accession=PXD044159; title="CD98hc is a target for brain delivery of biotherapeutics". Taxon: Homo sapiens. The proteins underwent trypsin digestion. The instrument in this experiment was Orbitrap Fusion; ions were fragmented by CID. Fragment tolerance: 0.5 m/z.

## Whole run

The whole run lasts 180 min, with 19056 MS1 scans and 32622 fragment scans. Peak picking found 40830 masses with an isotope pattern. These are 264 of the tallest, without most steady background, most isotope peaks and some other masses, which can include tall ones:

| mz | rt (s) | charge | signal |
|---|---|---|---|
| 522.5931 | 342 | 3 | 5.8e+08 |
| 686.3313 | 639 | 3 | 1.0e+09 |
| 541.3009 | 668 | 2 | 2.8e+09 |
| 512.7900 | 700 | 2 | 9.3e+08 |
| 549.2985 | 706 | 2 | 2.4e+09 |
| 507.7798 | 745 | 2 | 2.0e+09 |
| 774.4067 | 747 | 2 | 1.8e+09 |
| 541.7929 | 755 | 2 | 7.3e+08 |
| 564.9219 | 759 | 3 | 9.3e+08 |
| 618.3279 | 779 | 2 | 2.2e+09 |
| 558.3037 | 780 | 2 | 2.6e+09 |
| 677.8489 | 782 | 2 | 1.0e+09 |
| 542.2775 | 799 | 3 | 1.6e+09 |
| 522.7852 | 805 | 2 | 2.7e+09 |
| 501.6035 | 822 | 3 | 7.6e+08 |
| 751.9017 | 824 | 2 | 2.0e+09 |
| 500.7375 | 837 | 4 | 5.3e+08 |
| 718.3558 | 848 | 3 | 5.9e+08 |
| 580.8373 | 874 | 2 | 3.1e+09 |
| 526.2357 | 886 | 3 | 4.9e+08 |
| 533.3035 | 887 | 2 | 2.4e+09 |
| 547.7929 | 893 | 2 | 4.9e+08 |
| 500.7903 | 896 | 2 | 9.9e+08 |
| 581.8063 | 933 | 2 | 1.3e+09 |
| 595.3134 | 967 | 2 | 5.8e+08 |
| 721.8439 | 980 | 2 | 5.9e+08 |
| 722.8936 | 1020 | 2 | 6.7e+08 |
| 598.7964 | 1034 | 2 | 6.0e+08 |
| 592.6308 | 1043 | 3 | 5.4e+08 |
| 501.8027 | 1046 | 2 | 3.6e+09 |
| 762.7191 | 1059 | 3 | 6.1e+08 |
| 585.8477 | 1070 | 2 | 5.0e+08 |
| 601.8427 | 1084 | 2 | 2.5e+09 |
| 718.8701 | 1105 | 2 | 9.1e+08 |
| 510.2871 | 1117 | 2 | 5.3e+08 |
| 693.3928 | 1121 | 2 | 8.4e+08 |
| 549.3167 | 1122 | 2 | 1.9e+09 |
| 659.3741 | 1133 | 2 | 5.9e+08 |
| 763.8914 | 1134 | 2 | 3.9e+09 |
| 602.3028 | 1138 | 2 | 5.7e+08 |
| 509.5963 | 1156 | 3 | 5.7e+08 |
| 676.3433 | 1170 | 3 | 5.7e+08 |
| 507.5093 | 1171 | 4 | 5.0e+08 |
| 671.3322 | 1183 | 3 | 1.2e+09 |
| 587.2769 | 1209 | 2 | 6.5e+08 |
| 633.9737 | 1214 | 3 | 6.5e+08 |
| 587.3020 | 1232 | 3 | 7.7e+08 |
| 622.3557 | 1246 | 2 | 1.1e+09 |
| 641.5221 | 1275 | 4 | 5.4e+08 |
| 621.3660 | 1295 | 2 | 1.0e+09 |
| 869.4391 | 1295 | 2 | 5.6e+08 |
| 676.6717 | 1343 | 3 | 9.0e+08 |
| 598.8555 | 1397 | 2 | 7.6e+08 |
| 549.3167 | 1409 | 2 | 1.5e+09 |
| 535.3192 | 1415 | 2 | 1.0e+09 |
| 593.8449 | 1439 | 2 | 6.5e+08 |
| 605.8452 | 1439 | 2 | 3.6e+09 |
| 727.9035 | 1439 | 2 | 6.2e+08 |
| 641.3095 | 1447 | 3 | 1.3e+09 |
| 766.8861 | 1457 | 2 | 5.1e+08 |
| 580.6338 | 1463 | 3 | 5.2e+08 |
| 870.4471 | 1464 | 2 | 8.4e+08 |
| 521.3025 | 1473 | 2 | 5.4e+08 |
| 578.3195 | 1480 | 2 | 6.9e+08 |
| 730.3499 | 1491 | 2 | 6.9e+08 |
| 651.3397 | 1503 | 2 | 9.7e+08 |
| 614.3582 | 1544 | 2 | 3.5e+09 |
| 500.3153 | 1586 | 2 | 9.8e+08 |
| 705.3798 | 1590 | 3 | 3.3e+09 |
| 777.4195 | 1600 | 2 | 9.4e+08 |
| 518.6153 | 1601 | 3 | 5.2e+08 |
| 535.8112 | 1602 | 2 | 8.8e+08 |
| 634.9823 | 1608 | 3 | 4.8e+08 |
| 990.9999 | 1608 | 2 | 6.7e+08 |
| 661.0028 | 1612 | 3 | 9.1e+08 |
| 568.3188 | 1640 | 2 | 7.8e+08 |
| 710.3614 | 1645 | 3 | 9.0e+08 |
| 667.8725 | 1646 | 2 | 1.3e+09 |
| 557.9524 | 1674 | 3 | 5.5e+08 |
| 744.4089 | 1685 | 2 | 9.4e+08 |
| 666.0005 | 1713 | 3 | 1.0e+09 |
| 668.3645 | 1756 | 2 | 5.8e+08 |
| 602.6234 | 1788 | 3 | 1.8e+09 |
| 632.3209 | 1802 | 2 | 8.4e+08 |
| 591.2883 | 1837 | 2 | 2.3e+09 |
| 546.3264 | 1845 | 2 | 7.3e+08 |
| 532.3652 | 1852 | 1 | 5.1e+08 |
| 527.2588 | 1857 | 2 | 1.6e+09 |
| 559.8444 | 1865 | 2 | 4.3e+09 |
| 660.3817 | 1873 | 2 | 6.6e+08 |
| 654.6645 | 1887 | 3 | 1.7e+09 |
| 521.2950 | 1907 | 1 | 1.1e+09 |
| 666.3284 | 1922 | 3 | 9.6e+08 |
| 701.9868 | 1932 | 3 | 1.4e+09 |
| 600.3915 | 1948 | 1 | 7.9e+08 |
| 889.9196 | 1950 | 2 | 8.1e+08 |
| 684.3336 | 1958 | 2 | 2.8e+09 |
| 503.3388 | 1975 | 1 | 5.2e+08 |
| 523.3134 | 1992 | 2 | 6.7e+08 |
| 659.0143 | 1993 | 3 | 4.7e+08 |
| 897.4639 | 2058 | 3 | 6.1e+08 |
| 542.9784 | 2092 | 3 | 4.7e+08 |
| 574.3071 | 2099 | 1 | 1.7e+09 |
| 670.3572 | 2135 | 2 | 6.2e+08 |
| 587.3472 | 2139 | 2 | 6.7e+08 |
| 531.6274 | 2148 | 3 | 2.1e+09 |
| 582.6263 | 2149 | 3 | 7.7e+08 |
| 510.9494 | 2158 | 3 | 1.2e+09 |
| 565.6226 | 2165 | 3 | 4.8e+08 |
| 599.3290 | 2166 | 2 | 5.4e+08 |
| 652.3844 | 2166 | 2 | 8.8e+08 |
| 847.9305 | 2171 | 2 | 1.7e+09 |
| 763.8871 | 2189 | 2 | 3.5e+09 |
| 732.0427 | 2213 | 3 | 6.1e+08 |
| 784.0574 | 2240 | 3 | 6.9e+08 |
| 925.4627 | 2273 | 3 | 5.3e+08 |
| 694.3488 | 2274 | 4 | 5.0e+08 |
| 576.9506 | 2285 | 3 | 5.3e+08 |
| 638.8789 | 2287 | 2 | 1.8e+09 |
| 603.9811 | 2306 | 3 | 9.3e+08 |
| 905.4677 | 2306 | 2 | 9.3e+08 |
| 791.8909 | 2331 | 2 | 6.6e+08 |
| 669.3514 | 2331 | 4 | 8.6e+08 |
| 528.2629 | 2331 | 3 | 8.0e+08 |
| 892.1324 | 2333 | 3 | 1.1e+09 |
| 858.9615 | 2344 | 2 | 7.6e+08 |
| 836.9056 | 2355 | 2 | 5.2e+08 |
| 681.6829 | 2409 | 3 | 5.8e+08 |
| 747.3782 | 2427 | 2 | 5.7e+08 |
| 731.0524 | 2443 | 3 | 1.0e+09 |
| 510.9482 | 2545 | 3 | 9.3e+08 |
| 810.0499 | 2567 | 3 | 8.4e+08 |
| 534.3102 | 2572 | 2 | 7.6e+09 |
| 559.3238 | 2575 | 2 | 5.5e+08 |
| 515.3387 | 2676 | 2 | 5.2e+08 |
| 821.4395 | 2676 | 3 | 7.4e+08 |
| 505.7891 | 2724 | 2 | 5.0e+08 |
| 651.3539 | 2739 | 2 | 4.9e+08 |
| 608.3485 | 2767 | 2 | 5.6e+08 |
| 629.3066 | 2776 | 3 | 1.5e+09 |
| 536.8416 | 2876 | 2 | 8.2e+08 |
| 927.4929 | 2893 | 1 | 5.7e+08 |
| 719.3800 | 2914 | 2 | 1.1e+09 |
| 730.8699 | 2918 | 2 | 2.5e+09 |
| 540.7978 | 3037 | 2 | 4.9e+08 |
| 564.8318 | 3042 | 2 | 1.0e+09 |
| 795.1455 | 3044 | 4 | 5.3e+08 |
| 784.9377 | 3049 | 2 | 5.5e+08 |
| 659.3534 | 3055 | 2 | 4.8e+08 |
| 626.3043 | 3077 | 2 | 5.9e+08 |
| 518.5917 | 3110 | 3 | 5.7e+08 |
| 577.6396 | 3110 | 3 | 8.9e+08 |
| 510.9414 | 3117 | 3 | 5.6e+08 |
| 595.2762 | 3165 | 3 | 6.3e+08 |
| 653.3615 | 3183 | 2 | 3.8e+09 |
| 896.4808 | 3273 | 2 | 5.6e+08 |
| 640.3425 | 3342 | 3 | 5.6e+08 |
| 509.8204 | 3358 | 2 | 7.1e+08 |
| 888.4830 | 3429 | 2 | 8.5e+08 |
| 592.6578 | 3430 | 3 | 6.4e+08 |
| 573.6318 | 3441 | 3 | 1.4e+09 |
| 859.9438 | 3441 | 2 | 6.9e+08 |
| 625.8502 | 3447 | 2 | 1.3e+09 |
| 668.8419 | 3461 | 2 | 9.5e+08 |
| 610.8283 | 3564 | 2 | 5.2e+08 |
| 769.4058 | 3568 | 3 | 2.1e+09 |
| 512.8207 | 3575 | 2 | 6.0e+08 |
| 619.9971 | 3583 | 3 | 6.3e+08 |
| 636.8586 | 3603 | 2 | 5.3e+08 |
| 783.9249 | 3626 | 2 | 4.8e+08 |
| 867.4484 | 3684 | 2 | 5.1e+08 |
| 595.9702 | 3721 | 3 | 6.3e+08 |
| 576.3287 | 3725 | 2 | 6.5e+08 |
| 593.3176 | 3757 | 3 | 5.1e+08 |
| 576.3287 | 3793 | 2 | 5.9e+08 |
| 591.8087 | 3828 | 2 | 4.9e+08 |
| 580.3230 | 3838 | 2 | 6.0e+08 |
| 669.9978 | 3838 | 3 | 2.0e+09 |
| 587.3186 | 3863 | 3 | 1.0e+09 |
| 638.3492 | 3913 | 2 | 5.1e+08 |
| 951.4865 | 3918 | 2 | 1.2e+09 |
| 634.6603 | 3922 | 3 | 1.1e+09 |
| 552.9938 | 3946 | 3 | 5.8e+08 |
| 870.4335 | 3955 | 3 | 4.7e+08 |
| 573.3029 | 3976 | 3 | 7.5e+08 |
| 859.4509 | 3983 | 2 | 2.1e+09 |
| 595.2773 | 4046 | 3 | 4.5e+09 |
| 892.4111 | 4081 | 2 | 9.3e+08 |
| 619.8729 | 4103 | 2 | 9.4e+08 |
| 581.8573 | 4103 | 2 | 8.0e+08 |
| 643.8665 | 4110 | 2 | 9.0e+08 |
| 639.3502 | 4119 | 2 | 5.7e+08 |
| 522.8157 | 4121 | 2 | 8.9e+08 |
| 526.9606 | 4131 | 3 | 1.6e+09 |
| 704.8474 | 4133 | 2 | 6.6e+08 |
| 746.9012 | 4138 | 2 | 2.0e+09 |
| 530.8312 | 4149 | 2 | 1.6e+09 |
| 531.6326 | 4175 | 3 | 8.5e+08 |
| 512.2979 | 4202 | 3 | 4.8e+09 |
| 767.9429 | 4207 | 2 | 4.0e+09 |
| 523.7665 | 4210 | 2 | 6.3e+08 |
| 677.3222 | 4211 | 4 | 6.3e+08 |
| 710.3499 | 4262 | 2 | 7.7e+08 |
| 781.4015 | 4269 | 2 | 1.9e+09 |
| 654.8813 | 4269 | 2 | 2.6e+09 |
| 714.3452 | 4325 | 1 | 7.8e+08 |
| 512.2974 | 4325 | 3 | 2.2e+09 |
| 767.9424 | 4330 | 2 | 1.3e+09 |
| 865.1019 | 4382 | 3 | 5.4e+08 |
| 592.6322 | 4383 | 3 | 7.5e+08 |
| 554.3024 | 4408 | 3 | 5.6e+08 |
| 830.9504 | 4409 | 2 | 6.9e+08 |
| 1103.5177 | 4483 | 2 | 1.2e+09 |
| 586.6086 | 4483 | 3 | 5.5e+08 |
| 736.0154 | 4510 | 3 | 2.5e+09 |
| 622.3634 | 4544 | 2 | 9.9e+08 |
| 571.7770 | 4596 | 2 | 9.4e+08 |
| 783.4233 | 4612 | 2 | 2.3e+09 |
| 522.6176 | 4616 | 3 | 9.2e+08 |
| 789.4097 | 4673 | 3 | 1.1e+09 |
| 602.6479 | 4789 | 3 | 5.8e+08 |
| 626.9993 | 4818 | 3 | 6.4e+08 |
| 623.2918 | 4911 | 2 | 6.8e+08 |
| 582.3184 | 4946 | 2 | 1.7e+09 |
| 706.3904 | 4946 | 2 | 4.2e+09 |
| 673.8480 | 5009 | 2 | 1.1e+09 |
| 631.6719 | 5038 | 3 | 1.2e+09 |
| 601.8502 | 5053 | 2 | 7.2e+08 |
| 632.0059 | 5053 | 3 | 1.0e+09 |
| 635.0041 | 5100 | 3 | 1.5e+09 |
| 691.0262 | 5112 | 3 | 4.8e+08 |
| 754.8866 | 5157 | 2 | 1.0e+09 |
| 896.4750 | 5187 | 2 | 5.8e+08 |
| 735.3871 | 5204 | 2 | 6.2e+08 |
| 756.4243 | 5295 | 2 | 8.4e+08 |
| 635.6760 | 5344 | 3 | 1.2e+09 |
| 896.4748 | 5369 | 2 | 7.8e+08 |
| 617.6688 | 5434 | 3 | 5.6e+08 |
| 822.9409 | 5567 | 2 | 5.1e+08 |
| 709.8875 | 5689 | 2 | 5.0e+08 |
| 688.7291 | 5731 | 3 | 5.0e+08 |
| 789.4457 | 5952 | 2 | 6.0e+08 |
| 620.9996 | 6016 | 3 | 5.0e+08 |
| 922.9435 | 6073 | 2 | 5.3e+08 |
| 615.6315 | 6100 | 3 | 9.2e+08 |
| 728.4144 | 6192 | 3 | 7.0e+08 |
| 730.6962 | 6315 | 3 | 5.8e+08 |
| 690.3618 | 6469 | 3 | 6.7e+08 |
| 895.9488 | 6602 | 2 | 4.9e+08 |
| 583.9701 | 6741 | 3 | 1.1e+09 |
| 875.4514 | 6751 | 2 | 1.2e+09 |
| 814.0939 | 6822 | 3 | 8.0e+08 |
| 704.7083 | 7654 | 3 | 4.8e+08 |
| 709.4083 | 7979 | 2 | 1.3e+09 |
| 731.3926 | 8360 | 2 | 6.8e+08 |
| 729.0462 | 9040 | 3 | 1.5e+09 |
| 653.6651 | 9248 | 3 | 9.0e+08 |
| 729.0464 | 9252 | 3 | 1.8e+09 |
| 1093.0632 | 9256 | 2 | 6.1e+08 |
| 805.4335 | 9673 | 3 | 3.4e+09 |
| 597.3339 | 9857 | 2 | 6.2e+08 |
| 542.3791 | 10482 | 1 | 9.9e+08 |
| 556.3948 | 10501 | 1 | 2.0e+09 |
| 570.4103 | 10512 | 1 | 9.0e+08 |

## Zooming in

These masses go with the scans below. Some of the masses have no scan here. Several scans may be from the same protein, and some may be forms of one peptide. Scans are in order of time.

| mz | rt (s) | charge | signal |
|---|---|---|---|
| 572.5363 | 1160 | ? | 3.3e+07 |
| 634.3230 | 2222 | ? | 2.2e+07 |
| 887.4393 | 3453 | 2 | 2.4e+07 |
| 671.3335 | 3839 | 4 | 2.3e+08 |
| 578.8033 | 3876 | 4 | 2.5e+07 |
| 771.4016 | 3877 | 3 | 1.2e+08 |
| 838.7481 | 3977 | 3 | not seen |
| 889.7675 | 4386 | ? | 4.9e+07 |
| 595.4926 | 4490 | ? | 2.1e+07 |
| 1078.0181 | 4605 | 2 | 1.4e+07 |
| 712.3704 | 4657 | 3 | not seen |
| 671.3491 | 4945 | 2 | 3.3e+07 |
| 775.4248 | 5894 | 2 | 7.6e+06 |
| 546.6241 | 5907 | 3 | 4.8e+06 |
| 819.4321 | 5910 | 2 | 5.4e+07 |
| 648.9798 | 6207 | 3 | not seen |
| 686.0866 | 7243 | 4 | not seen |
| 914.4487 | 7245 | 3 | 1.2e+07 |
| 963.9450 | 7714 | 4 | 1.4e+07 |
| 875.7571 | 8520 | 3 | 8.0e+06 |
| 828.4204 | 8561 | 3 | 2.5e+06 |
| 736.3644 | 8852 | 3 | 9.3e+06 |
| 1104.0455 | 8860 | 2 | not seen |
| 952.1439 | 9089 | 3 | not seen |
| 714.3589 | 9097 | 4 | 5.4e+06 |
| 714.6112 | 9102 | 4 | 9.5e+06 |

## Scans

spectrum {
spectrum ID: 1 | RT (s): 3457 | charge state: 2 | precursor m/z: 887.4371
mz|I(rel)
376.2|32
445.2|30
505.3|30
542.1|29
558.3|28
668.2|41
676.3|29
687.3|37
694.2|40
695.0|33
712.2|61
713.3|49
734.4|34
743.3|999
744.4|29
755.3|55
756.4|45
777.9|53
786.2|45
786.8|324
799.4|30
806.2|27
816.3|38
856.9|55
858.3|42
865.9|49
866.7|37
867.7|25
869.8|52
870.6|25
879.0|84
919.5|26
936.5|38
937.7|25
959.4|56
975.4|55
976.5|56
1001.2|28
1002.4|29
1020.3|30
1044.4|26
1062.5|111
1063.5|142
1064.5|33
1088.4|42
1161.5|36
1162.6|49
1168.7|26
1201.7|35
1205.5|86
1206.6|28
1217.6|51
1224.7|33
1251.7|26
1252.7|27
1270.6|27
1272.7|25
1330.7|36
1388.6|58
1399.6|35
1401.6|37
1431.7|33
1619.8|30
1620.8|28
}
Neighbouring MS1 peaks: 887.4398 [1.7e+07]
Putative peptide: TTSPPEVSGYSYEK(+229.16)
Confidence in the match: secure, 99%
Protein: Microtubule-associated protein 1B (MAP1B, P46821)
Annotation: 376.2: y1, 505.3: y2, 668.2: y3, 712.2: b7, 743.3: y11^2, 755.3: y4, 786.8: y12^2, 799.4: b8, 975.4: y6, 1044.4: y7-H2O, 1062.5: y7, 1088.4: b11-H2O, 1161.5: y8

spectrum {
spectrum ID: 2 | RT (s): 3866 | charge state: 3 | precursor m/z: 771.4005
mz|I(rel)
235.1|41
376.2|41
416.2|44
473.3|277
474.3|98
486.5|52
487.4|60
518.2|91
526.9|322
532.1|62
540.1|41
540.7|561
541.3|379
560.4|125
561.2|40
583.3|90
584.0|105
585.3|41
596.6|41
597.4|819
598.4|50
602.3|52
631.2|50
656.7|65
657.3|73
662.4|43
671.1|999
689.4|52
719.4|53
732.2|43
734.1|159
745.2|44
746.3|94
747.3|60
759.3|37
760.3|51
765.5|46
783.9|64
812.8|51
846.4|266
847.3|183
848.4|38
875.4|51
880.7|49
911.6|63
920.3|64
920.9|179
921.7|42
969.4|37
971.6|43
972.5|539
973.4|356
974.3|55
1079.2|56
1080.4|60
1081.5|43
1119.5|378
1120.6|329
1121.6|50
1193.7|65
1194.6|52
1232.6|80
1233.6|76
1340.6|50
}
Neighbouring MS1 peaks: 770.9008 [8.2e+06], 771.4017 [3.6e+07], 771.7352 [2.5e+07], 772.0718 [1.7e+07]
Putative peptide: (+229.16)-GEGGTTNPHIFPEGSEPK(+229.16)
Confidence in the match: secure, 99%
Protein: Ubiquitin thioesterase OTUB1 (OTUB1, Q96FW1)
Annotation: 376.2: y1, 416.2: b2, 473.3: y2, 474.3: y2 13C, 540.7: b9^2, 560.4: y8^2, 585.3: y3-NH3, 597.4: b10^2, 602.3: y3, 631.2: b5, 671.1: b11^2, 689.4: y4, 719.4: b12^2, 732.2: b6, 734.1: y11^2, 746.3: y5, 783.9: b13^2, 846.4: b7, 847.3: b7 13C, 875.4: y6, 920.9: b16^2 or y15^2, 972.5: y7, 973.4: y7 13C, 1080.4: b9, 1081.5: b9 13C, 1119.5: y8, 1120.6: y8 13C, 1193.7: b10, 1194.6: b10 13C, 1232.6: y9, 1233.6: y9 13C, 1340.6: b11

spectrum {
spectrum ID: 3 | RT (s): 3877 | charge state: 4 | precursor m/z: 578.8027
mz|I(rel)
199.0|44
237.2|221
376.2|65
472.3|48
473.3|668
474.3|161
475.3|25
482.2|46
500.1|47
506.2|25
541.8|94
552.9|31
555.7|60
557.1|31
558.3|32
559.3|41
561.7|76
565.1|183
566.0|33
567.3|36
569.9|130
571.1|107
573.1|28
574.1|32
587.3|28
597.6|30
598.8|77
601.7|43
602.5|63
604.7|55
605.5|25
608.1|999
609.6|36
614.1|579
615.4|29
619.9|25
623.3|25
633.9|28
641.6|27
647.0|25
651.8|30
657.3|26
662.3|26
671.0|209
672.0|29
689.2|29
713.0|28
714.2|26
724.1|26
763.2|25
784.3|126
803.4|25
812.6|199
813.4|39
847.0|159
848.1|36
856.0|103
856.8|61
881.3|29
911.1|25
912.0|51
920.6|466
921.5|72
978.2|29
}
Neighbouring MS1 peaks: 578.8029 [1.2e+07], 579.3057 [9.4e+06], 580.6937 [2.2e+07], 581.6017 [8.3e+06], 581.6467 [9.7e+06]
Same neutral mass as scan 2, at another charge and at about the same time. Shared peaks include that scan's b11^2, b13^2 and y1.
Putative peptide: (+229.16)-GEGGTTNPHIFPEGSEPK(+229.16)
Confidence in the match: secure, 99%
Protein: Ubiquitin thioesterase OTUB1 (OTUB1, Q96FW1)
Annotation: 237.2: y2^2 or b3^2, 376.2: y1, 473.3: y2 or b3, 608.1: y15-H2O^3 or y9-H2O^2, 614.1: y15^3, 671.0: b11^2, 784.3: b13^2, 812.6: b14^2, 847.0: b15-H2O^2, 856.0: b15^2, 920.6: y15^2 or b16^2

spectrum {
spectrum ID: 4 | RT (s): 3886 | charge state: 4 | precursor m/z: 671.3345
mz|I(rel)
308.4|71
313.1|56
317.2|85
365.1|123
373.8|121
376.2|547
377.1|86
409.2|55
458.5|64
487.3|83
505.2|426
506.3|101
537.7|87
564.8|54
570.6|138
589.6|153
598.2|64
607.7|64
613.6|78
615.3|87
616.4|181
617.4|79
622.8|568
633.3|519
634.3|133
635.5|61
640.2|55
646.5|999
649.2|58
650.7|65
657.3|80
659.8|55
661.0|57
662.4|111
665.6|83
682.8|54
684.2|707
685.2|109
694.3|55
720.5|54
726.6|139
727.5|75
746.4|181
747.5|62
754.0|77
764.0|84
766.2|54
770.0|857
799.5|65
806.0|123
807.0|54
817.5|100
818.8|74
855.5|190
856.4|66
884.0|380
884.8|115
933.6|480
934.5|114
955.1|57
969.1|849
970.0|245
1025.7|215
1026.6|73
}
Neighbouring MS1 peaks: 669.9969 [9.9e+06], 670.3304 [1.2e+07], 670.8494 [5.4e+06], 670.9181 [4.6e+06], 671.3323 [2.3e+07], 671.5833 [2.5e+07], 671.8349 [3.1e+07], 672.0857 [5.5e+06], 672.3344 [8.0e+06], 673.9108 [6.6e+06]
Putative peptide: HIDC(+57.02)AHVYQNENEVGVAIQEK(+229.16)
Confidence in the match: probable, 90%
Protein: Aldo-keto reductase family 1 member B1 (AKR1B1, P15121)
Annotation: 317.2: y3^2, 373.8: y4^2, 376.2: y1, 377.1: y1 13C, 409.2: y5^2, 487.3: y2-H2O or y7^2, 505.2: y2, 506.3: y2 13C, 537.7: b13^3, 615.3: y3-H2O, 616.4: y3-NH3, 617.4: y3-NH3 13C, 622.8: b16^3, 633.3: y3, 634.3: y3 13C, 646.5: b17^3, 684.2: b11^2 or b18^3, 746.4: y4, 747.5: y4 13C, 770.0: b20^3, 799.5: y5-H2O, 806.0: b13^2, 817.5: y5, 855.5: b14^2, 884.0: b15^2, 933.6: b16^2, 969.1: b17^2, 1025.7: b18^2

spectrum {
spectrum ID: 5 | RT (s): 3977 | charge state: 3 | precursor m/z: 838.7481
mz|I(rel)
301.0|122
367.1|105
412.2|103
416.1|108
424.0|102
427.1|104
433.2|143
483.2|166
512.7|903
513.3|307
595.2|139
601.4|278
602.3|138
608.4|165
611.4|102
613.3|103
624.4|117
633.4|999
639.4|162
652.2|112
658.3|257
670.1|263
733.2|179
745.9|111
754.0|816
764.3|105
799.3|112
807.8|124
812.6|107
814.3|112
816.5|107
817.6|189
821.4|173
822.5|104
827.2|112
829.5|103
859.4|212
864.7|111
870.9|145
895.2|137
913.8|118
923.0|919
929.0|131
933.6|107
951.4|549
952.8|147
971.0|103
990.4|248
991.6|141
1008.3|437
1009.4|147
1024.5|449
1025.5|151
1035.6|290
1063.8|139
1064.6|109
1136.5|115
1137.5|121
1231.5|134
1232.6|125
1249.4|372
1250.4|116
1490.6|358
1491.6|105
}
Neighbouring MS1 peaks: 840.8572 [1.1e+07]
Putative peptide: no confident match

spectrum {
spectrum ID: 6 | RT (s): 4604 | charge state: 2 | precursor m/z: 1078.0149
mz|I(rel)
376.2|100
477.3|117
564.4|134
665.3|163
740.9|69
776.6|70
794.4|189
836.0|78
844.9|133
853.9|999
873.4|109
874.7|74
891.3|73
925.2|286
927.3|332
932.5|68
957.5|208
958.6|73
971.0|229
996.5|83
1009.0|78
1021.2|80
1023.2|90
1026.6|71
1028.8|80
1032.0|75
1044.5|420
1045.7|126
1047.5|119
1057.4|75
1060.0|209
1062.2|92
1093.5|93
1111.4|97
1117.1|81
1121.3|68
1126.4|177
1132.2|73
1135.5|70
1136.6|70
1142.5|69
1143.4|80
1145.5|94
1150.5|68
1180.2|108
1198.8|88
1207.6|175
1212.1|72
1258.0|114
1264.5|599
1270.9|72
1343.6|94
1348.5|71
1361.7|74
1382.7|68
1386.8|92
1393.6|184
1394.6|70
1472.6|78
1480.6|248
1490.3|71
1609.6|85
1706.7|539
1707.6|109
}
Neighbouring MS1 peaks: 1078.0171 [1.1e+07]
Putative peptide: ITSFPESEGYSYETSTK(+229.16)
Confidence in the match: secure, 99%
Protein: Microtubule-associated protein 1B (MAP1B, P46821)
Annotation: 376.2: y1, 477.3: y2, 564.4: y3, 665.3: y4, 740.9: y11^2, 794.4: y5, 844.9: y13-H2O^2, 853.9: y13^2, 873.4: b8-H2O, 891.3: b8, 927.3: y14^2, 957.5: y6, 958.6: y6 13C, 971.0: y15^2, 1044.5: y7, 1045.7: y7 13C, 1093.5: b10-H2O, 1111.4: b10, 1207.6: y8, 1264.5: y9, 1361.7: b12, 1393.6: y10, 1394.6: y10 13C, 1472.6: b13-H2O, 1480.6: y11, 1609.6: y12, 1706.7: y13, 1707.6: y13 13C

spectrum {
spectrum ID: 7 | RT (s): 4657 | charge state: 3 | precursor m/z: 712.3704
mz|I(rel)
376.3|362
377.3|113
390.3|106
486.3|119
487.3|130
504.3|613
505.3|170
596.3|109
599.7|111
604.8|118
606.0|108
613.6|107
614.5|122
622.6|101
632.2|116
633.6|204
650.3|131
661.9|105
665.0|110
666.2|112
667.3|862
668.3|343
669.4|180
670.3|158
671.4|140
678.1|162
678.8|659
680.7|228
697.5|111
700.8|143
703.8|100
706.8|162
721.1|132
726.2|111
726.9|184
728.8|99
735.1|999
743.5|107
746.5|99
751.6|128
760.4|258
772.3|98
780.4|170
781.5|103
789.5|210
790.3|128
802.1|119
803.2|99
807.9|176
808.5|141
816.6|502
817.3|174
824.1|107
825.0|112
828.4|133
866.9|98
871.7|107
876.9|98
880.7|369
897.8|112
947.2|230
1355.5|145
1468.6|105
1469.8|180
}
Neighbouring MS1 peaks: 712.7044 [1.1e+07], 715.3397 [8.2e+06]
Putative peptide: IEFLQSHENQEIYQK(+229.16)
Confidence in the match: secure, 99%
Protein: Importin subunit alpha-7 (KPNA6, O60684) (or a close relative)
Annotation: 376.3: y1, 377.3: y1 13C, 487.3: y2-NH3, 504.3: y2, 505.3: y2 13C, 604.8: b10-H2O^2, 613.6: b10^2, 650.3: y3-NH3, 667.3: y3, 668.3: y3 13C, 735.1: b12^2, 780.4: y4, 781.5: y4 13C, 816.6: b13^2, 817.3: y11^2, 880.7: b14^2, 947.2: y13^2, 1355.5: b11, 1468.6: b12

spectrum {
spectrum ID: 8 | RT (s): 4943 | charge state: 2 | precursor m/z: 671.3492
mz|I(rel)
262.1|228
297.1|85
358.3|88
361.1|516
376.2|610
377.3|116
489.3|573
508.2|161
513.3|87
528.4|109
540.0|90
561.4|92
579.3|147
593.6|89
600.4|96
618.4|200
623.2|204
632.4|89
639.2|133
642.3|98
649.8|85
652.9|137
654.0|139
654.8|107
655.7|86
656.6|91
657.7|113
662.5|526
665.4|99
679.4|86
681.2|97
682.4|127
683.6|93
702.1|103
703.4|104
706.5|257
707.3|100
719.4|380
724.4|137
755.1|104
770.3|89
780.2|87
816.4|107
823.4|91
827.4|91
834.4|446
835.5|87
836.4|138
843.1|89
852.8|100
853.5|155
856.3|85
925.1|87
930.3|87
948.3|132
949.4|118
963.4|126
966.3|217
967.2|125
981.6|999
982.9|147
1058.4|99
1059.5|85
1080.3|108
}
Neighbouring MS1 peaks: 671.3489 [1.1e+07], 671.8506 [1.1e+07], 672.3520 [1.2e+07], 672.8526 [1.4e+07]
Putative peptide: M(+15.99)NVFDTELK(+229.16)
Confidence in the match: secure, 99%
Protein: Sarcoplasmic/endoplasmic reticulum calcium ATPase 2 (ATP2A2, P16615)
Annotation: 262.1: b2, 358.3: y1-H2O, 361.1: b3, 376.2: y1, 377.3: y1 13C, 489.3: y2, 508.2: b4, 600.4: y3-H2O, 618.4: y3, 623.2: b5, 662.5: p-H2O^2, 719.4: y4, 724.4: b6, 834.4: y5, 835.5: y5 13C, 853.5: b7, 966.3: b8, 967.2: b8 13C, 981.6: y6

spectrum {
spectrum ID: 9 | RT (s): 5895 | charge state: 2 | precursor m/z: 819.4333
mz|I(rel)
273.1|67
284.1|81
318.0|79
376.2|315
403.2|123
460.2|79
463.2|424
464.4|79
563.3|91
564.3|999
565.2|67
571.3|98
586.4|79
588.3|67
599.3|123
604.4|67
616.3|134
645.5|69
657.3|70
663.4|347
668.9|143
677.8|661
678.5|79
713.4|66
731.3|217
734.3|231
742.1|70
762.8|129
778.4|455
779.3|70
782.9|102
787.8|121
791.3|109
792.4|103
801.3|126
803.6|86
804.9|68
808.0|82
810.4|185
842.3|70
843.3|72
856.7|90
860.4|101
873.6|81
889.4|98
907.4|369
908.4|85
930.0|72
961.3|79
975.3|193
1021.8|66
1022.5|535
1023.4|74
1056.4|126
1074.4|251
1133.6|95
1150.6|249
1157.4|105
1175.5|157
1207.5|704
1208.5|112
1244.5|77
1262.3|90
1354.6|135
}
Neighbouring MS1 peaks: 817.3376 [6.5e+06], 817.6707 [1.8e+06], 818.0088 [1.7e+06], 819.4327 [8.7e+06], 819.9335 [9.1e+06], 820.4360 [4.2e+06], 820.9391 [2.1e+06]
Putative peptide: IGIFGQDEDVTSK(+229.16)
Confidence in the match: secure, 99%
Protein: Sarcoplasmic/endoplasmic reticulum calcium ATPase 2 (ATP2A2, P16615)
Annotation: 284.1: b3, 376.2: y1, 403.2: a4, 460.2: a5, 463.2: y2, 464.4: y2 13C, 564.3: y3, 565.2: y3 13C, 588.3: a6, 599.3: b6-NH3, 604.4: y9^2, 616.3: b6, 645.5: y4-H2O, 663.4: y4, 668.9: y10-H2O^2, 677.8: y10^2, 713.4: b7-H2O, 731.3: b7, 734.3: y11^2, 762.8: y12^2, 778.4: y5, 779.3: y5 13C, 810.4: p-H2O^2, 842.3: b8-H2O, 843.3: b8-NH3, 860.4: b8, 889.4: y6-H2O, 907.4: y6, 908.4: y6 13C, 975.3: b9, 1022.5: y7, 1023.4: y7 13C, 1056.4: b10-H2O, 1074.4: b10, 1133.6: y8-NH3, 1150.6: y8, 1157.4: b11-H2O, 1175.5: b11, 1207.5: y9, 1208.5: y9 13C, 1244.5: b12-H2O, 1354.6: y10

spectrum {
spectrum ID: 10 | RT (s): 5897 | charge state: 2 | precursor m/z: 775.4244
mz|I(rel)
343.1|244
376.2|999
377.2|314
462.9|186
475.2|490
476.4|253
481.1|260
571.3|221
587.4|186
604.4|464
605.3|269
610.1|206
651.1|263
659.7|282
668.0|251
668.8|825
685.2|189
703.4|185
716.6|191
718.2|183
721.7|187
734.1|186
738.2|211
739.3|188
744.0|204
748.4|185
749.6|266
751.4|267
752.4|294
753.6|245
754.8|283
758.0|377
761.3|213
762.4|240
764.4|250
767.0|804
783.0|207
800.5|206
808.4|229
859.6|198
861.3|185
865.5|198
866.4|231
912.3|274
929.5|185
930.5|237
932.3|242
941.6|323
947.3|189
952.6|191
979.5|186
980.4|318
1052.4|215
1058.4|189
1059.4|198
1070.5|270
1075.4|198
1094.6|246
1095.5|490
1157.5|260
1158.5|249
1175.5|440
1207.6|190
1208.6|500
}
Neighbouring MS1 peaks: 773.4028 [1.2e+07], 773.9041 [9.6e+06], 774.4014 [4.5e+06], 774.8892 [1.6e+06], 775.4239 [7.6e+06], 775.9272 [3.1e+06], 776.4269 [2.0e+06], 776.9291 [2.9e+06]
Putative peptide: TLQLDNNFEVK(+229.16)
Confidence in the match: secure, 99%
Protein: Pre-mRNA-processing factor 19 (PRPF19, Q9UMS4)
Annotation: 343.1: b3, 376.2: y1, 377.2: y1 13C, 475.2: y2, 571.3: b5, 604.4: y3, 668.8: y9^2, 685.2: b6, 751.4: y4, 865.5: y5, 979.5: y6, 1058.4: b9-NH3, 1075.4: b9, 1094.6: y7, 1157.5: b10-NH3, 1207.6: y8

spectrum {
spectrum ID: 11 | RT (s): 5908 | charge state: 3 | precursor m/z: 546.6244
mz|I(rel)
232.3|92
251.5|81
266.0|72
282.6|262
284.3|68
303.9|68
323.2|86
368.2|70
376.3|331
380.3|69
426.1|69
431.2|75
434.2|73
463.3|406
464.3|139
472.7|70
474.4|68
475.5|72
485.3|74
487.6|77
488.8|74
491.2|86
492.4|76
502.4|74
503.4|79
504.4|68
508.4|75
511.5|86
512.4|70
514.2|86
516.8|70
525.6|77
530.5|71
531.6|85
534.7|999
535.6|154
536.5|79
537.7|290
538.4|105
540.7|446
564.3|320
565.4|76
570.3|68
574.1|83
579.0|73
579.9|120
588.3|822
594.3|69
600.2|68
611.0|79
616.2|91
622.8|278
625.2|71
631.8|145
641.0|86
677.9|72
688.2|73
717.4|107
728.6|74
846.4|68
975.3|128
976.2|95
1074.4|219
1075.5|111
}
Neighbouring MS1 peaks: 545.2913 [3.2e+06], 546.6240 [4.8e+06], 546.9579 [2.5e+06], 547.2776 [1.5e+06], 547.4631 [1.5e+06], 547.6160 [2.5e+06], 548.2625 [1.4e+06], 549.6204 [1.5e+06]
The same neutral mass as scan 9, in a different charge state and at about the same time. Shared peaks include scan 9's b6, b9, b10, y1, y2, y3 and y10^2.
Putative peptide: IGIFGQDEDVTSK(+229.16)
Confidence in the match: secure, 99%
Protein: Sarcoplasmic/endoplasmic reticulum calcium ATPase 2 (ATP2A2, P16615)
Annotation: 232.3: y2^2, 282.6: y3^2, 376.3: y1, 431.2: b4, 463.3: y2, 464.3: y2 13C, 537.7: b10^2, 540.7: p-H2O^3, 564.3: y3, 565.4: y3 13C, 588.3: b11^2, 616.2: b6, 622.8: b12-H2O^2, 631.8: b12^2, 677.9: y10^2, 975.3: b9, 976.2: b9 13C, 1074.4: b10, 1075.5: b10 13C

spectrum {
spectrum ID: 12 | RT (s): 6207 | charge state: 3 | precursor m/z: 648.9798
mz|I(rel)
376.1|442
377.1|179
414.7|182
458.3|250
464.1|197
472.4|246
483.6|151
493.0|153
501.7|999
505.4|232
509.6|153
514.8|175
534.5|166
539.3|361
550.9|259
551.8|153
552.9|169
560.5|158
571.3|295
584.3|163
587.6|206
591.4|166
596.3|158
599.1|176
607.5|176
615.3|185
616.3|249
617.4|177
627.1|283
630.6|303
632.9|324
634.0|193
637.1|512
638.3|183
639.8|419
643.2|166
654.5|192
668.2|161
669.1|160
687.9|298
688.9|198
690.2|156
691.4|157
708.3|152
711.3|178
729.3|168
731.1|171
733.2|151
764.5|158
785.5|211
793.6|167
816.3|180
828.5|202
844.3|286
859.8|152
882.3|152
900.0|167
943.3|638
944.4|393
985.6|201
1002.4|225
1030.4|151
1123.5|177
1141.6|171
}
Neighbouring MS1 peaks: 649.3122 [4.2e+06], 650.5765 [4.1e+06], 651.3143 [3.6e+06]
Putative peptide: QDVDLC(+57.02)LVSSC(+57.02)EYK(+229.16)
Confidence in the match: secure, 99%
Protein: Microtubule-associated protein 1B (MAP1B, P46821)
Annotation: 376.1: y1, 458.3: y5^2 or b4, 472.4: b8^2, 501.7: y6^2, 539.3: y2, 571.3: b5, 630.6: b11-H2O^2, 643.2: p-H2O^3, 668.2: y3, 687.9: y9^2, 731.1: b6, 785.5: b13^2, 828.5: y4, 844.3: b7, 943.3: b8, 944.4: b8 13C, 1002.4: y6, 1030.4: b9

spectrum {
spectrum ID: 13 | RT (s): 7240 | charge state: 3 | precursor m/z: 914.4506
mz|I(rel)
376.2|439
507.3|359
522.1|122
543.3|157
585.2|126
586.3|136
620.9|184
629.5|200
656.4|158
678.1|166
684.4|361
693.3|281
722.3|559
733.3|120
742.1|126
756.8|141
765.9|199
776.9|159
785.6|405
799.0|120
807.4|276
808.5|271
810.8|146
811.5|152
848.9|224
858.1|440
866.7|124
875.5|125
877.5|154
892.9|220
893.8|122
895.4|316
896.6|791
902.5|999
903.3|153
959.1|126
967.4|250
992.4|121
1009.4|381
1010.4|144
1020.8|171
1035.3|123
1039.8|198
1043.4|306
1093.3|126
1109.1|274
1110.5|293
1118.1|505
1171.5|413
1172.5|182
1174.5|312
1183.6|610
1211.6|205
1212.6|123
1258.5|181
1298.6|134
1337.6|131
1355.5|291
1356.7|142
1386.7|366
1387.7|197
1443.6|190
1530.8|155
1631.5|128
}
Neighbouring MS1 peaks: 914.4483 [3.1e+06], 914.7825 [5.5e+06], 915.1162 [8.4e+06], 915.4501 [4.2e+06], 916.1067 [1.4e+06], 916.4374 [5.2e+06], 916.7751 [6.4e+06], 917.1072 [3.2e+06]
Putative peptide: (+229.16)-IAELEEEQSQGSTTNSDWMK(+229.16)
Confidence in the match: secure, 99%
Protein: Microtubule-associated protein 1B (MAP1B, P46821)
Annotation: 376.2: y1, 507.3: y2, 543.3: b3, 656.4: b4, 693.3: y3, 722.3: b11^2, 733.3: y11-H2O^2, 756.8: b12-H2O^2, 765.9: b12^2, 776.9: y12-H2O^2, 785.6: b5 or y12^2, 807.4: b13-H2O^2, 858.1: b14-H2O^2, 877.5: y5-H2O, 895.4: y5, 967.4: b16^2, 992.4: y6-NH3, 1009.4: y6, 1010.4: y6 13C, 1043.4: y16^2 or b7, 1109.1: b18-H2O^2, 1110.5: y7, 1118.1: b18^2, 1171.5: b8, 1172.5: b8 13C, 1174.5: b19-H2O^2, 1183.6: b19^2, 1211.6: y8, 1212.6: y8 13C, 1258.5: b9, 1298.6: y9, 1337.6: y10-H2O, 1355.5: y10, 1356.7: y10 13C, 1386.7: b10, 1387.7: b10 13C, 1443.6: b11, 1530.8: b12

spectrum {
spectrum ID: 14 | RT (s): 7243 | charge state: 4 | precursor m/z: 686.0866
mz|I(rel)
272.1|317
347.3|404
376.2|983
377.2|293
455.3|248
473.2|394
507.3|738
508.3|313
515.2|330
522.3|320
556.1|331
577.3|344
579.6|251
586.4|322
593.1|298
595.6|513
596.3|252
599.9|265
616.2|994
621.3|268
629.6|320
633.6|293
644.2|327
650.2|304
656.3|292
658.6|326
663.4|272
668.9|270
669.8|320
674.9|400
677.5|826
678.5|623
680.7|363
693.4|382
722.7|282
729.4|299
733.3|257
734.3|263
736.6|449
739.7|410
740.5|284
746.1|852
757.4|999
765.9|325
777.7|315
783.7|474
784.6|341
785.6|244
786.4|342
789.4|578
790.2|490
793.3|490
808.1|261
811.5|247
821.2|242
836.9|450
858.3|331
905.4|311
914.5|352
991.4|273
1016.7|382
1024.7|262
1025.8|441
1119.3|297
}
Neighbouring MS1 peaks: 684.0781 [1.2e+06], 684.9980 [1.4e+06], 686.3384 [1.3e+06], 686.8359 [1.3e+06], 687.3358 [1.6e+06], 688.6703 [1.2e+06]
The same neutral mass as scan 13, at another charge and at about the same time. Recurring here: scan 13's b4, b11^2, b12^2, y1, y2 and y3.
Putative peptide: (+229.16)-IAELEEEQSQGSTTNSDWMK(+229.16)
Confidence in the match: secure, 99%
Protein: Microtubule-associated protein 1B (MAP1B, P46821)
Annotation: 376.2: y1, 377.2: y1 13C, 507.3: y2, 508.3: y2 13C, 515.2: a3, 656.3: b4, 693.4: y3, 722.7: b11^2, 733.3: y11-H2O^2, 765.9: b12^2, 786.4: y12^2, 914.5: b6 or y14^2, 991.4: y6-H2O

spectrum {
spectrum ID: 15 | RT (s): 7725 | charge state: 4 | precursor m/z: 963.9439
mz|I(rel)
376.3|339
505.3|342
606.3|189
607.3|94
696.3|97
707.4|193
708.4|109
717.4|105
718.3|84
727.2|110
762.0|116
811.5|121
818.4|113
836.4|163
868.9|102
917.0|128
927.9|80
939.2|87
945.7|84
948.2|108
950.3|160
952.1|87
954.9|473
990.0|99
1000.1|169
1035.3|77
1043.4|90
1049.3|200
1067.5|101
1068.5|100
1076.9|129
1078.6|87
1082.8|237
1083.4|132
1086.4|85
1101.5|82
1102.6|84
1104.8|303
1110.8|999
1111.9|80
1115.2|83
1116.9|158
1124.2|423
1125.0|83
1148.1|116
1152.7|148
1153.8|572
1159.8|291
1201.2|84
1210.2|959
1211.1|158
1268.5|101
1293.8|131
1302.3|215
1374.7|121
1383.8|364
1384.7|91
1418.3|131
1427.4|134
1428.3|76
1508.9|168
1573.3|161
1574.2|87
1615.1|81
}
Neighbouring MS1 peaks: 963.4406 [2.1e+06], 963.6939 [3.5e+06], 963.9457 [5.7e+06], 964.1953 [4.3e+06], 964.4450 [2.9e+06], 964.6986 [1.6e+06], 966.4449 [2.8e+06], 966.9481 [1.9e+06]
Putative peptide: (+229.16)-LLDDISNGYDDSEDGGHTLGDPSYSYETTEK(+229.16) picked at isotope +1
Confidence in the match: probable, 85%
Protein: Microtubule-associated protein 1B (MAP1B, P46821)
Annotation: 376.3: y1, 505.3: y2, 606.3: y3, 607.3: y3 13C, 707.4: y4, 708.4: y4 13C, 717.4: y10^2, 818.4: y5-H2O, 836.4: y5, 1067.5: b18^2, 1086.4: y7, 1124.2: b19^2, 1152.7: b20^2, 1201.2: b21-H2O^2, 1210.2: b21^2, 1302.3: b23^2, 1374.7: b24-H2O^2, 1383.8: b24^2, 1427.4: b25^2, 1508.9: b26^2, 1573.3: b27^2

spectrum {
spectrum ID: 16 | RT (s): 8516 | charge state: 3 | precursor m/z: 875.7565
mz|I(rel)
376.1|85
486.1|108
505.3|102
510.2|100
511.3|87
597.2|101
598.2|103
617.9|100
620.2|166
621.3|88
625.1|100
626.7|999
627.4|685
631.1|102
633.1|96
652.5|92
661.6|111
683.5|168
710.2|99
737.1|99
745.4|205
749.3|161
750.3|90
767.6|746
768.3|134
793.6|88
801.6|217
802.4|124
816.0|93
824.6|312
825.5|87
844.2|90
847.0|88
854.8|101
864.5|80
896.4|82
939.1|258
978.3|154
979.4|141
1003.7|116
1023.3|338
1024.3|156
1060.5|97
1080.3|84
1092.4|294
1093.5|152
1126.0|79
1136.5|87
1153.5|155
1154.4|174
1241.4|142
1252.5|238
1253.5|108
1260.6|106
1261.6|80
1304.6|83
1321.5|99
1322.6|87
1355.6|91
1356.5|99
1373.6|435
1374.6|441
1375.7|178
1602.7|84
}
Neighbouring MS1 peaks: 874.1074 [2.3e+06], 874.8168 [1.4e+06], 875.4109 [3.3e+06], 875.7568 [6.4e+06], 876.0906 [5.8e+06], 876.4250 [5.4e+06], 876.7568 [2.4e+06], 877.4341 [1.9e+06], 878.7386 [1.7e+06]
Putative peptide: EVDYLETQNPALPC(+57.02)VEFDEK(+229.16)
Confidence in the match: secure, 99%
Protein: Olfactomedin-like protein 3 (OLFML3, Q9NRN5)
Annotation: 376.1: y1, 505.3: y2, 620.2: y3 or b5, 626.7: y8^2, 683.5: y9^2, 749.3: b6, 750.3: b6 13C, 767.6: y11^2, 816.0: b14^2, 824.6: y12^2, 896.4: y5, 939.1: y14^2, 978.3: b8, 1003.7: y15^2 or b17^2, 1060.5: y16^2, 1092.4: b9, 1093.5: b9 13C, 1126.0: b19^2, 1252.5: y8, 1253.5: y8 13C, 1260.6: b11, 1261.6: b11 13C, 1355.6: b12-H2O, 1373.6: b12, 1374.6: b12 13C

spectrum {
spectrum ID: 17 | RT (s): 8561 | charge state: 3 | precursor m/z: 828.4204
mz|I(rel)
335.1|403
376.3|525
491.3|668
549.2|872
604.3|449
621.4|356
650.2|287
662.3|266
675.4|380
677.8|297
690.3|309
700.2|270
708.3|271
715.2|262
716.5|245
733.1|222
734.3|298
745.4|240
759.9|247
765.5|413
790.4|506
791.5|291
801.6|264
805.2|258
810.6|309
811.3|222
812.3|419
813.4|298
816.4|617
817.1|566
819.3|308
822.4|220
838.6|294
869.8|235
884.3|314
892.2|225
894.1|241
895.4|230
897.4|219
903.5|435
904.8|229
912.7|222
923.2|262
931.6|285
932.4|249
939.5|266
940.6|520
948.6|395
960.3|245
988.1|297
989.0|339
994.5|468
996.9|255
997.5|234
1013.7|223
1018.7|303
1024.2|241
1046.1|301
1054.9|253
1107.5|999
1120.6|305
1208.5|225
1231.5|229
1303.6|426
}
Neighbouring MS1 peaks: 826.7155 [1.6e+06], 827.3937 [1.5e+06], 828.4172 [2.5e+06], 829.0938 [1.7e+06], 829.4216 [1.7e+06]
Putative peptide: QDNTEELWLLHSNIDAIDK(+229.16)
Confidence in the match: secure, 99%
Protein: Myotubularin-related protein 9 (MTMR9, Q96QG7)
Annotation: 376.3: y1, 491.3: y2, 604.3: y3, 621.4: y9^2, 675.4: y4, 677.8: y10^2, 690.3: b11^2, 700.2: b6-NH3, 734.3: b12^2 or y11^2, 790.4: y5, 791.5: y5 13C, 812.3: b7-H2O, 822.4: p-H2O^3, 838.6: b14-H2O^2, 884.3: y13^2, 903.5: y6, 904.8: b15^2, 931.6: b16-H2O^2, 939.5: y14-H2O^2, 940.6: b16^2, 948.6: y14^2, 988.1: b17-H2O^2, 996.9: b17^2, 1120.6: y17^2

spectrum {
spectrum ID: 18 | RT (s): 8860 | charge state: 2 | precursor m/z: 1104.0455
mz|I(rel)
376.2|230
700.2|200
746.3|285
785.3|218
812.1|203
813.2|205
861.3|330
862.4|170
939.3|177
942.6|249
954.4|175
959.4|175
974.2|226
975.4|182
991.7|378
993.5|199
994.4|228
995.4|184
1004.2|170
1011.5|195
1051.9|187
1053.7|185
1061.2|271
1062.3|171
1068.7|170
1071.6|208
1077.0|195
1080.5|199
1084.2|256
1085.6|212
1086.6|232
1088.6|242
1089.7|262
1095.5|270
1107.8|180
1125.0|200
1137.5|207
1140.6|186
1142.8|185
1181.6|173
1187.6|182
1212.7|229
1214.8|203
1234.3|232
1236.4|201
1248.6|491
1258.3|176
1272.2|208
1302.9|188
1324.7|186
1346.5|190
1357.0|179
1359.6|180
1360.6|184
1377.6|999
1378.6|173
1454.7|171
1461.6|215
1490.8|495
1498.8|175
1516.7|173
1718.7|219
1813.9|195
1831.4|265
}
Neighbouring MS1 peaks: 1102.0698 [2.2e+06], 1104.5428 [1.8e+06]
Putative peptide: SWDTNLIEC(+57.02)NLDQELK(+229.16)
Confidence in the match: secure, 99%
Protein: Microtubule-associated protein 1B (MAP1B, P46821)
Annotation: 376.2: y1, 700.2: b6-NH3, 746.3: y4 or y10^2, 861.3: y5, 862.4: y5 13C, 959.4: b8, 1071.6: y7-NH3, 1088.6: y7, 1248.6: y8, 1346.5: b11, 1359.6: y9-H2O, 1360.6: y9-NH3, 1377.6: y9, 1378.6: y9 13C, 1461.6: b12, 1490.8: y10, 1718.7: b14, 1813.9: b15-H2O

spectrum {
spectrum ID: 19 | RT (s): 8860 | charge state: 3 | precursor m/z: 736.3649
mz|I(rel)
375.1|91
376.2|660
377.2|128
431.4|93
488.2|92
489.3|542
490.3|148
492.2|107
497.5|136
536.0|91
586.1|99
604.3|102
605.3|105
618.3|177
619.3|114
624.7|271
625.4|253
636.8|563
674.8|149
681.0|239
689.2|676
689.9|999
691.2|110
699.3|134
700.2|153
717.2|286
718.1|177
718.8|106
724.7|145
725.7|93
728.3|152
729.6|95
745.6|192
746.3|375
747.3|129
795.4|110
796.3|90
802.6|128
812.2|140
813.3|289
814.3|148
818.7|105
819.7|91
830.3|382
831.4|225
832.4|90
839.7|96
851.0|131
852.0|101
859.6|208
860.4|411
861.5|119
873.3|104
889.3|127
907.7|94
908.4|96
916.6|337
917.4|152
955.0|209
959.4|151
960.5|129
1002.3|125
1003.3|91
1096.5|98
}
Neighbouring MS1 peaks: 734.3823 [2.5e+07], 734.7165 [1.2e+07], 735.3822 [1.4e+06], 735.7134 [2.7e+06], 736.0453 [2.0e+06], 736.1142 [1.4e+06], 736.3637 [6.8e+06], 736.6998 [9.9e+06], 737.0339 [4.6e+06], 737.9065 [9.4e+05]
Putative peptide: SWDTNLIEC(+57.02)NLDQELK(+229.16)
Confidence in the match: secure, 99%
Protein: Microtubule-associated protein 1B (MAP1B, P46821)
Annotation: 376.2: y1, 377.2: y1 13C, 489.3: y2, 490.3: y2 13C, 618.3: y3, 624.7: y8^2, 689.2: y9^2, 700.2: b6-NH3, 717.2: b6, 746.3: y4, 747.3: y4 13C, 795.4: b13^2, 802.6: y11^2, 813.3: b7-NH3, 814.3: b7-NH3 13C, 830.3: b7, 831.4: b7 13C, 916.6: b15^2, 959.4: b8

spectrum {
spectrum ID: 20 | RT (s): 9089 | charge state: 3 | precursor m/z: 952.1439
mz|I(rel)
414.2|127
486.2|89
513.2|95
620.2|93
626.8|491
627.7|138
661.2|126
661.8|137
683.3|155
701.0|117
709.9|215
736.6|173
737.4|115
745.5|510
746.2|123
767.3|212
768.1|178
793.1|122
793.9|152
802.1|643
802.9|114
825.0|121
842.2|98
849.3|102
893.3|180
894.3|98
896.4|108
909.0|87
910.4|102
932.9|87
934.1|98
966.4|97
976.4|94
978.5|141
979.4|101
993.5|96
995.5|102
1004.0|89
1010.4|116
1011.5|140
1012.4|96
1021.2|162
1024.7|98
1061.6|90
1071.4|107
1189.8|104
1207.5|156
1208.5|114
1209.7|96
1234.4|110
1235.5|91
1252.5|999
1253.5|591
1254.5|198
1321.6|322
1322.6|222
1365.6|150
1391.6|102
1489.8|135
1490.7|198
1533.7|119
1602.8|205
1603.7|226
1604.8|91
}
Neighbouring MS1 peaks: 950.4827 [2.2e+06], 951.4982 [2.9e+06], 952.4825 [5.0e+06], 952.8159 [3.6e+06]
Compared with scan 16, the neutral mass is about 229.16 Da heavier. The peaks in common include that scan's y5, y8, y8^2 and y9^2. Moved by the same mass: scan 16's b6 to 978.5, b8 to 1207.5, b9 to 1321.6, b11 to 1489.8, b12 to 1602.8.
Putative peptide: (+229.16)-EVDYLETQNPALPC(+57.02)VEFDEK(+229.16)
Confidence in the match: secure, 99%
Protein: Olfactomedin-like protein 3 (OLFML3, Q9NRN5)
Annotation: 620.2: y3, 626.8: y8^2, 683.3: y9^2, 701.0: b10-H2O^2, 709.9: b10^2 or y10-H2O^2, 745.5: b11^2, 767.3: y4 or y11^2, 793.1: b12-H2O^2, 802.1: b12^2, 849.3: b5, 896.4: y5, 978.5: b6, 979.4: b6 13C, 995.5: y6, 1004.0: y15^2, 1207.5: b8, 1208.5: b8 13C, 1252.5: y8, 1253.5: y8 13C, 1321.6: b9, 1322.6: b9 13C, 1365.6: y9, 1489.8: b11, 1533.7: y11, 1602.8: b12, 1603.7: b12 13C

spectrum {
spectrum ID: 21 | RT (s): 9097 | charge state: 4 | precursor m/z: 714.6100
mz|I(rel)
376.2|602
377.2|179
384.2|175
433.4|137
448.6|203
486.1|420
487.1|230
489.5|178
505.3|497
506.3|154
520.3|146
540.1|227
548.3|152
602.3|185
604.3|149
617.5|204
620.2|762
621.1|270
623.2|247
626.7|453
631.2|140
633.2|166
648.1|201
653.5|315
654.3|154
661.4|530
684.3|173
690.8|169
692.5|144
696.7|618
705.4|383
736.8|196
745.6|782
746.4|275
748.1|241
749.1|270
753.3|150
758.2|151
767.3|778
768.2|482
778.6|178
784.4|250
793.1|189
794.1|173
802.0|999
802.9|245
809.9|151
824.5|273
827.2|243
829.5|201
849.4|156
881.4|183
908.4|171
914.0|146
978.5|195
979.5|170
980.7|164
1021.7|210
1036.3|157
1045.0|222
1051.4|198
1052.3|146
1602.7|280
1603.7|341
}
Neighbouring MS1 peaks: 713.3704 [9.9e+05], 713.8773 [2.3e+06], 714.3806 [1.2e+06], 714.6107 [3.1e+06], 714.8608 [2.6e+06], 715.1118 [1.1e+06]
Putative peptide: (+229.16)-EVDYLETQNPALPC(+57.02)VEFDEK(+229.16) picked at isotope +1
Confidence in the match: probable, 90%
Protein: Olfactomedin-like protein 3 (OLFML3, Q9NRN5)
Annotation: 376.2: y1, 377.2: y1 13C, 384.2: y4^2, 448.6: y5^2, 505.3: y2, 506.3: y2 13C, 602.3: y3-H2O, 620.2: y3, 621.1: y3 13C, 626.7: y8^2, 661.4: b9^2, 745.6: b11^2, 767.3: y4, 768.2: y4 13C, 802.0: b12^2, 824.5: y12^2, 849.4: b5, 978.5: b6, 1045.0: b16^2, 1602.7: b12, 1603.7: b12 13C

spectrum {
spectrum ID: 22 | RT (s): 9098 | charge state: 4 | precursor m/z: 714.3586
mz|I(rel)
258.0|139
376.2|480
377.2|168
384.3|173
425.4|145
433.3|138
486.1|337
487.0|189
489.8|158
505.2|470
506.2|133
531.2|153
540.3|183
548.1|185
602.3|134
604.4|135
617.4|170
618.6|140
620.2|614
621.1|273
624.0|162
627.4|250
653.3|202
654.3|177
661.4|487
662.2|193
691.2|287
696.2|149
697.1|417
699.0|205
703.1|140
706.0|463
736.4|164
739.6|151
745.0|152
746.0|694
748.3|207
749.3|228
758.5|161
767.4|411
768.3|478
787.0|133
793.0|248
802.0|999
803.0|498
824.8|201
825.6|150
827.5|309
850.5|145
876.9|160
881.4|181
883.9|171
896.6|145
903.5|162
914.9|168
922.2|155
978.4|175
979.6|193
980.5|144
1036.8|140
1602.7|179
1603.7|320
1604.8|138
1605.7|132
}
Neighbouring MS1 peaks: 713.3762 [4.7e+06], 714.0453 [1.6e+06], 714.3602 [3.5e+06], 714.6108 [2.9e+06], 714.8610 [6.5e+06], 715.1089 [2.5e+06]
Same neutral mass as scan 20, in a different charge state and at about the same time. Recurring here: scan 20's b6, b12, b12^2, y3 and y5.
Putative peptide: (+229.16)-EVDYLETQNPALPC(+57.02)VEFDEK(+229.16)
Confidence in the match: probable, 90%
Protein: Olfactomedin-like protein 3 (OLFML3, Q9NRN5)
Annotation: 376.2: y1, 377.2: y1 13C, 384.3: y4^2, 505.2: y2, 506.2: y2 13C, 602.3: y3-H2O, 604.4: b8^2, 620.2: y3, 621.1: y3 13C, 661.4: b9^2, 736.4: b4, 749.3: y4-H2O, 758.5: y11-H2O^2, 767.4: y4 or y11^2, 793.0: b12-H2O^2, 802.0: b12^2, 824.8: y12^2, 850.5: b13^2, 896.6: y5, 978.4: b6, 1602.7: b12

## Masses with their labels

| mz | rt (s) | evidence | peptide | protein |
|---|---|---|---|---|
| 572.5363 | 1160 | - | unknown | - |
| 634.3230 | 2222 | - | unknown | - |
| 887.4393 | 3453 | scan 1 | TTSPPEVSGYSYEK(+229.16) | MAP1B |
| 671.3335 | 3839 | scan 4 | HIDC(+57.02)AHVYQNENEVGVAIQEK(+229.16) | AKR1B1 |
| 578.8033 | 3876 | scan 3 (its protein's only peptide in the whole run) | (+229.16)-GEGGTTNPHIFPEGSEPK(+229.16) | OTUB1 (rests on one peptide) |
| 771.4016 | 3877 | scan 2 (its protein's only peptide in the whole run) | (+229.16)-GEGGTTNPHIFPEGSEPK(+229.16) | OTUB1 (rests on one peptide) |
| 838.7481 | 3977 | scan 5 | unknown | - |
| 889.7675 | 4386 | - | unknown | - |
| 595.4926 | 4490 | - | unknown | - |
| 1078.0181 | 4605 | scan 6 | ITSFPESEGYSYETSTK(+229.16) | MAP1B |
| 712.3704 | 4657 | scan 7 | IEFLQSHENQEIYQK(+229.16) | KPNA6 (or a close relative) |
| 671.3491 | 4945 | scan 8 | M(+15.99)NVFDTELK(+229.16) | ATP2A2 |
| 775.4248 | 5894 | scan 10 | TLQLDNNFEVK(+229.16) | PRPF19 |
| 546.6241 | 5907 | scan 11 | IGIFGQDEDVTSK(+229.16) | ATP2A2 |
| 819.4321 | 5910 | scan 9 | IGIFGQDEDVTSK(+229.16) | ATP2A2 |
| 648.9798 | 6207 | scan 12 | QDVDLC(+57.02)LVSSC(+57.02)EYK(+229.16) | MAP1B |
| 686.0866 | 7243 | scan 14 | (+229.16)-IAELEEEQSQGSTTNSDWMK(+229.16) | MAP1B |
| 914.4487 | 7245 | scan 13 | (+229.16)-IAELEEEQSQGSTTNSDWMK(+229.16) | MAP1B |
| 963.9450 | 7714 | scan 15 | (+229.16)-LLDDISNGYDDSEDGGHTLGDPSYSYETTEK(+229.16) picked at isotope +1 | MAP1B |
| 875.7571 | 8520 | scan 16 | EVDYLETQNPALPC(+57.02)VEFDEK(+229.16) | OLFML3 |
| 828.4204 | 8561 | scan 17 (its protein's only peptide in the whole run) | QDNTEELWLLHSNIDAIDK(+229.16) | MTMR9 (rests on one peptide) |
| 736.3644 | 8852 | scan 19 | SWDTNLIEC(+57.02)NLDQELK(+229.16) | MAP1B |
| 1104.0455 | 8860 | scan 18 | SWDTNLIEC(+57.02)NLDQELK(+229.16) | MAP1B |
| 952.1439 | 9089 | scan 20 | (+229.16)-EVDYLETQNPALPC(+57.02)VEFDEK(+229.16) | OLFML3 |
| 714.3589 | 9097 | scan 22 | (+229.16)-EVDYLETQNPALPC(+57.02)VEFDEK(+229.16) | OLFML3 |
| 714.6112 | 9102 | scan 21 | (+229.16)-EVDYLETQNPALPC(+57.02)VEFDEK(+229.16) picked at isotope +1 | OLFML3 |

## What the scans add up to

- Scans 1, 6, 12, 13, 14, 15, 18 and 19: 6 peptides of Microtubule-associated protein 1B (MAP1B, P46821). These scans cover residues 65-80, 328-347, 1963-1976, 1983-2030 and 2078-2091 of its 2468 residues.
- Scans 8, 9 and 11: 2 peptides of Sarcoplasmic/endoplasmic reticulum calcium ATPase 2 (ATP2A2, P16615). These scans cover residues 452-460 and 638-650 of its 1042 residues.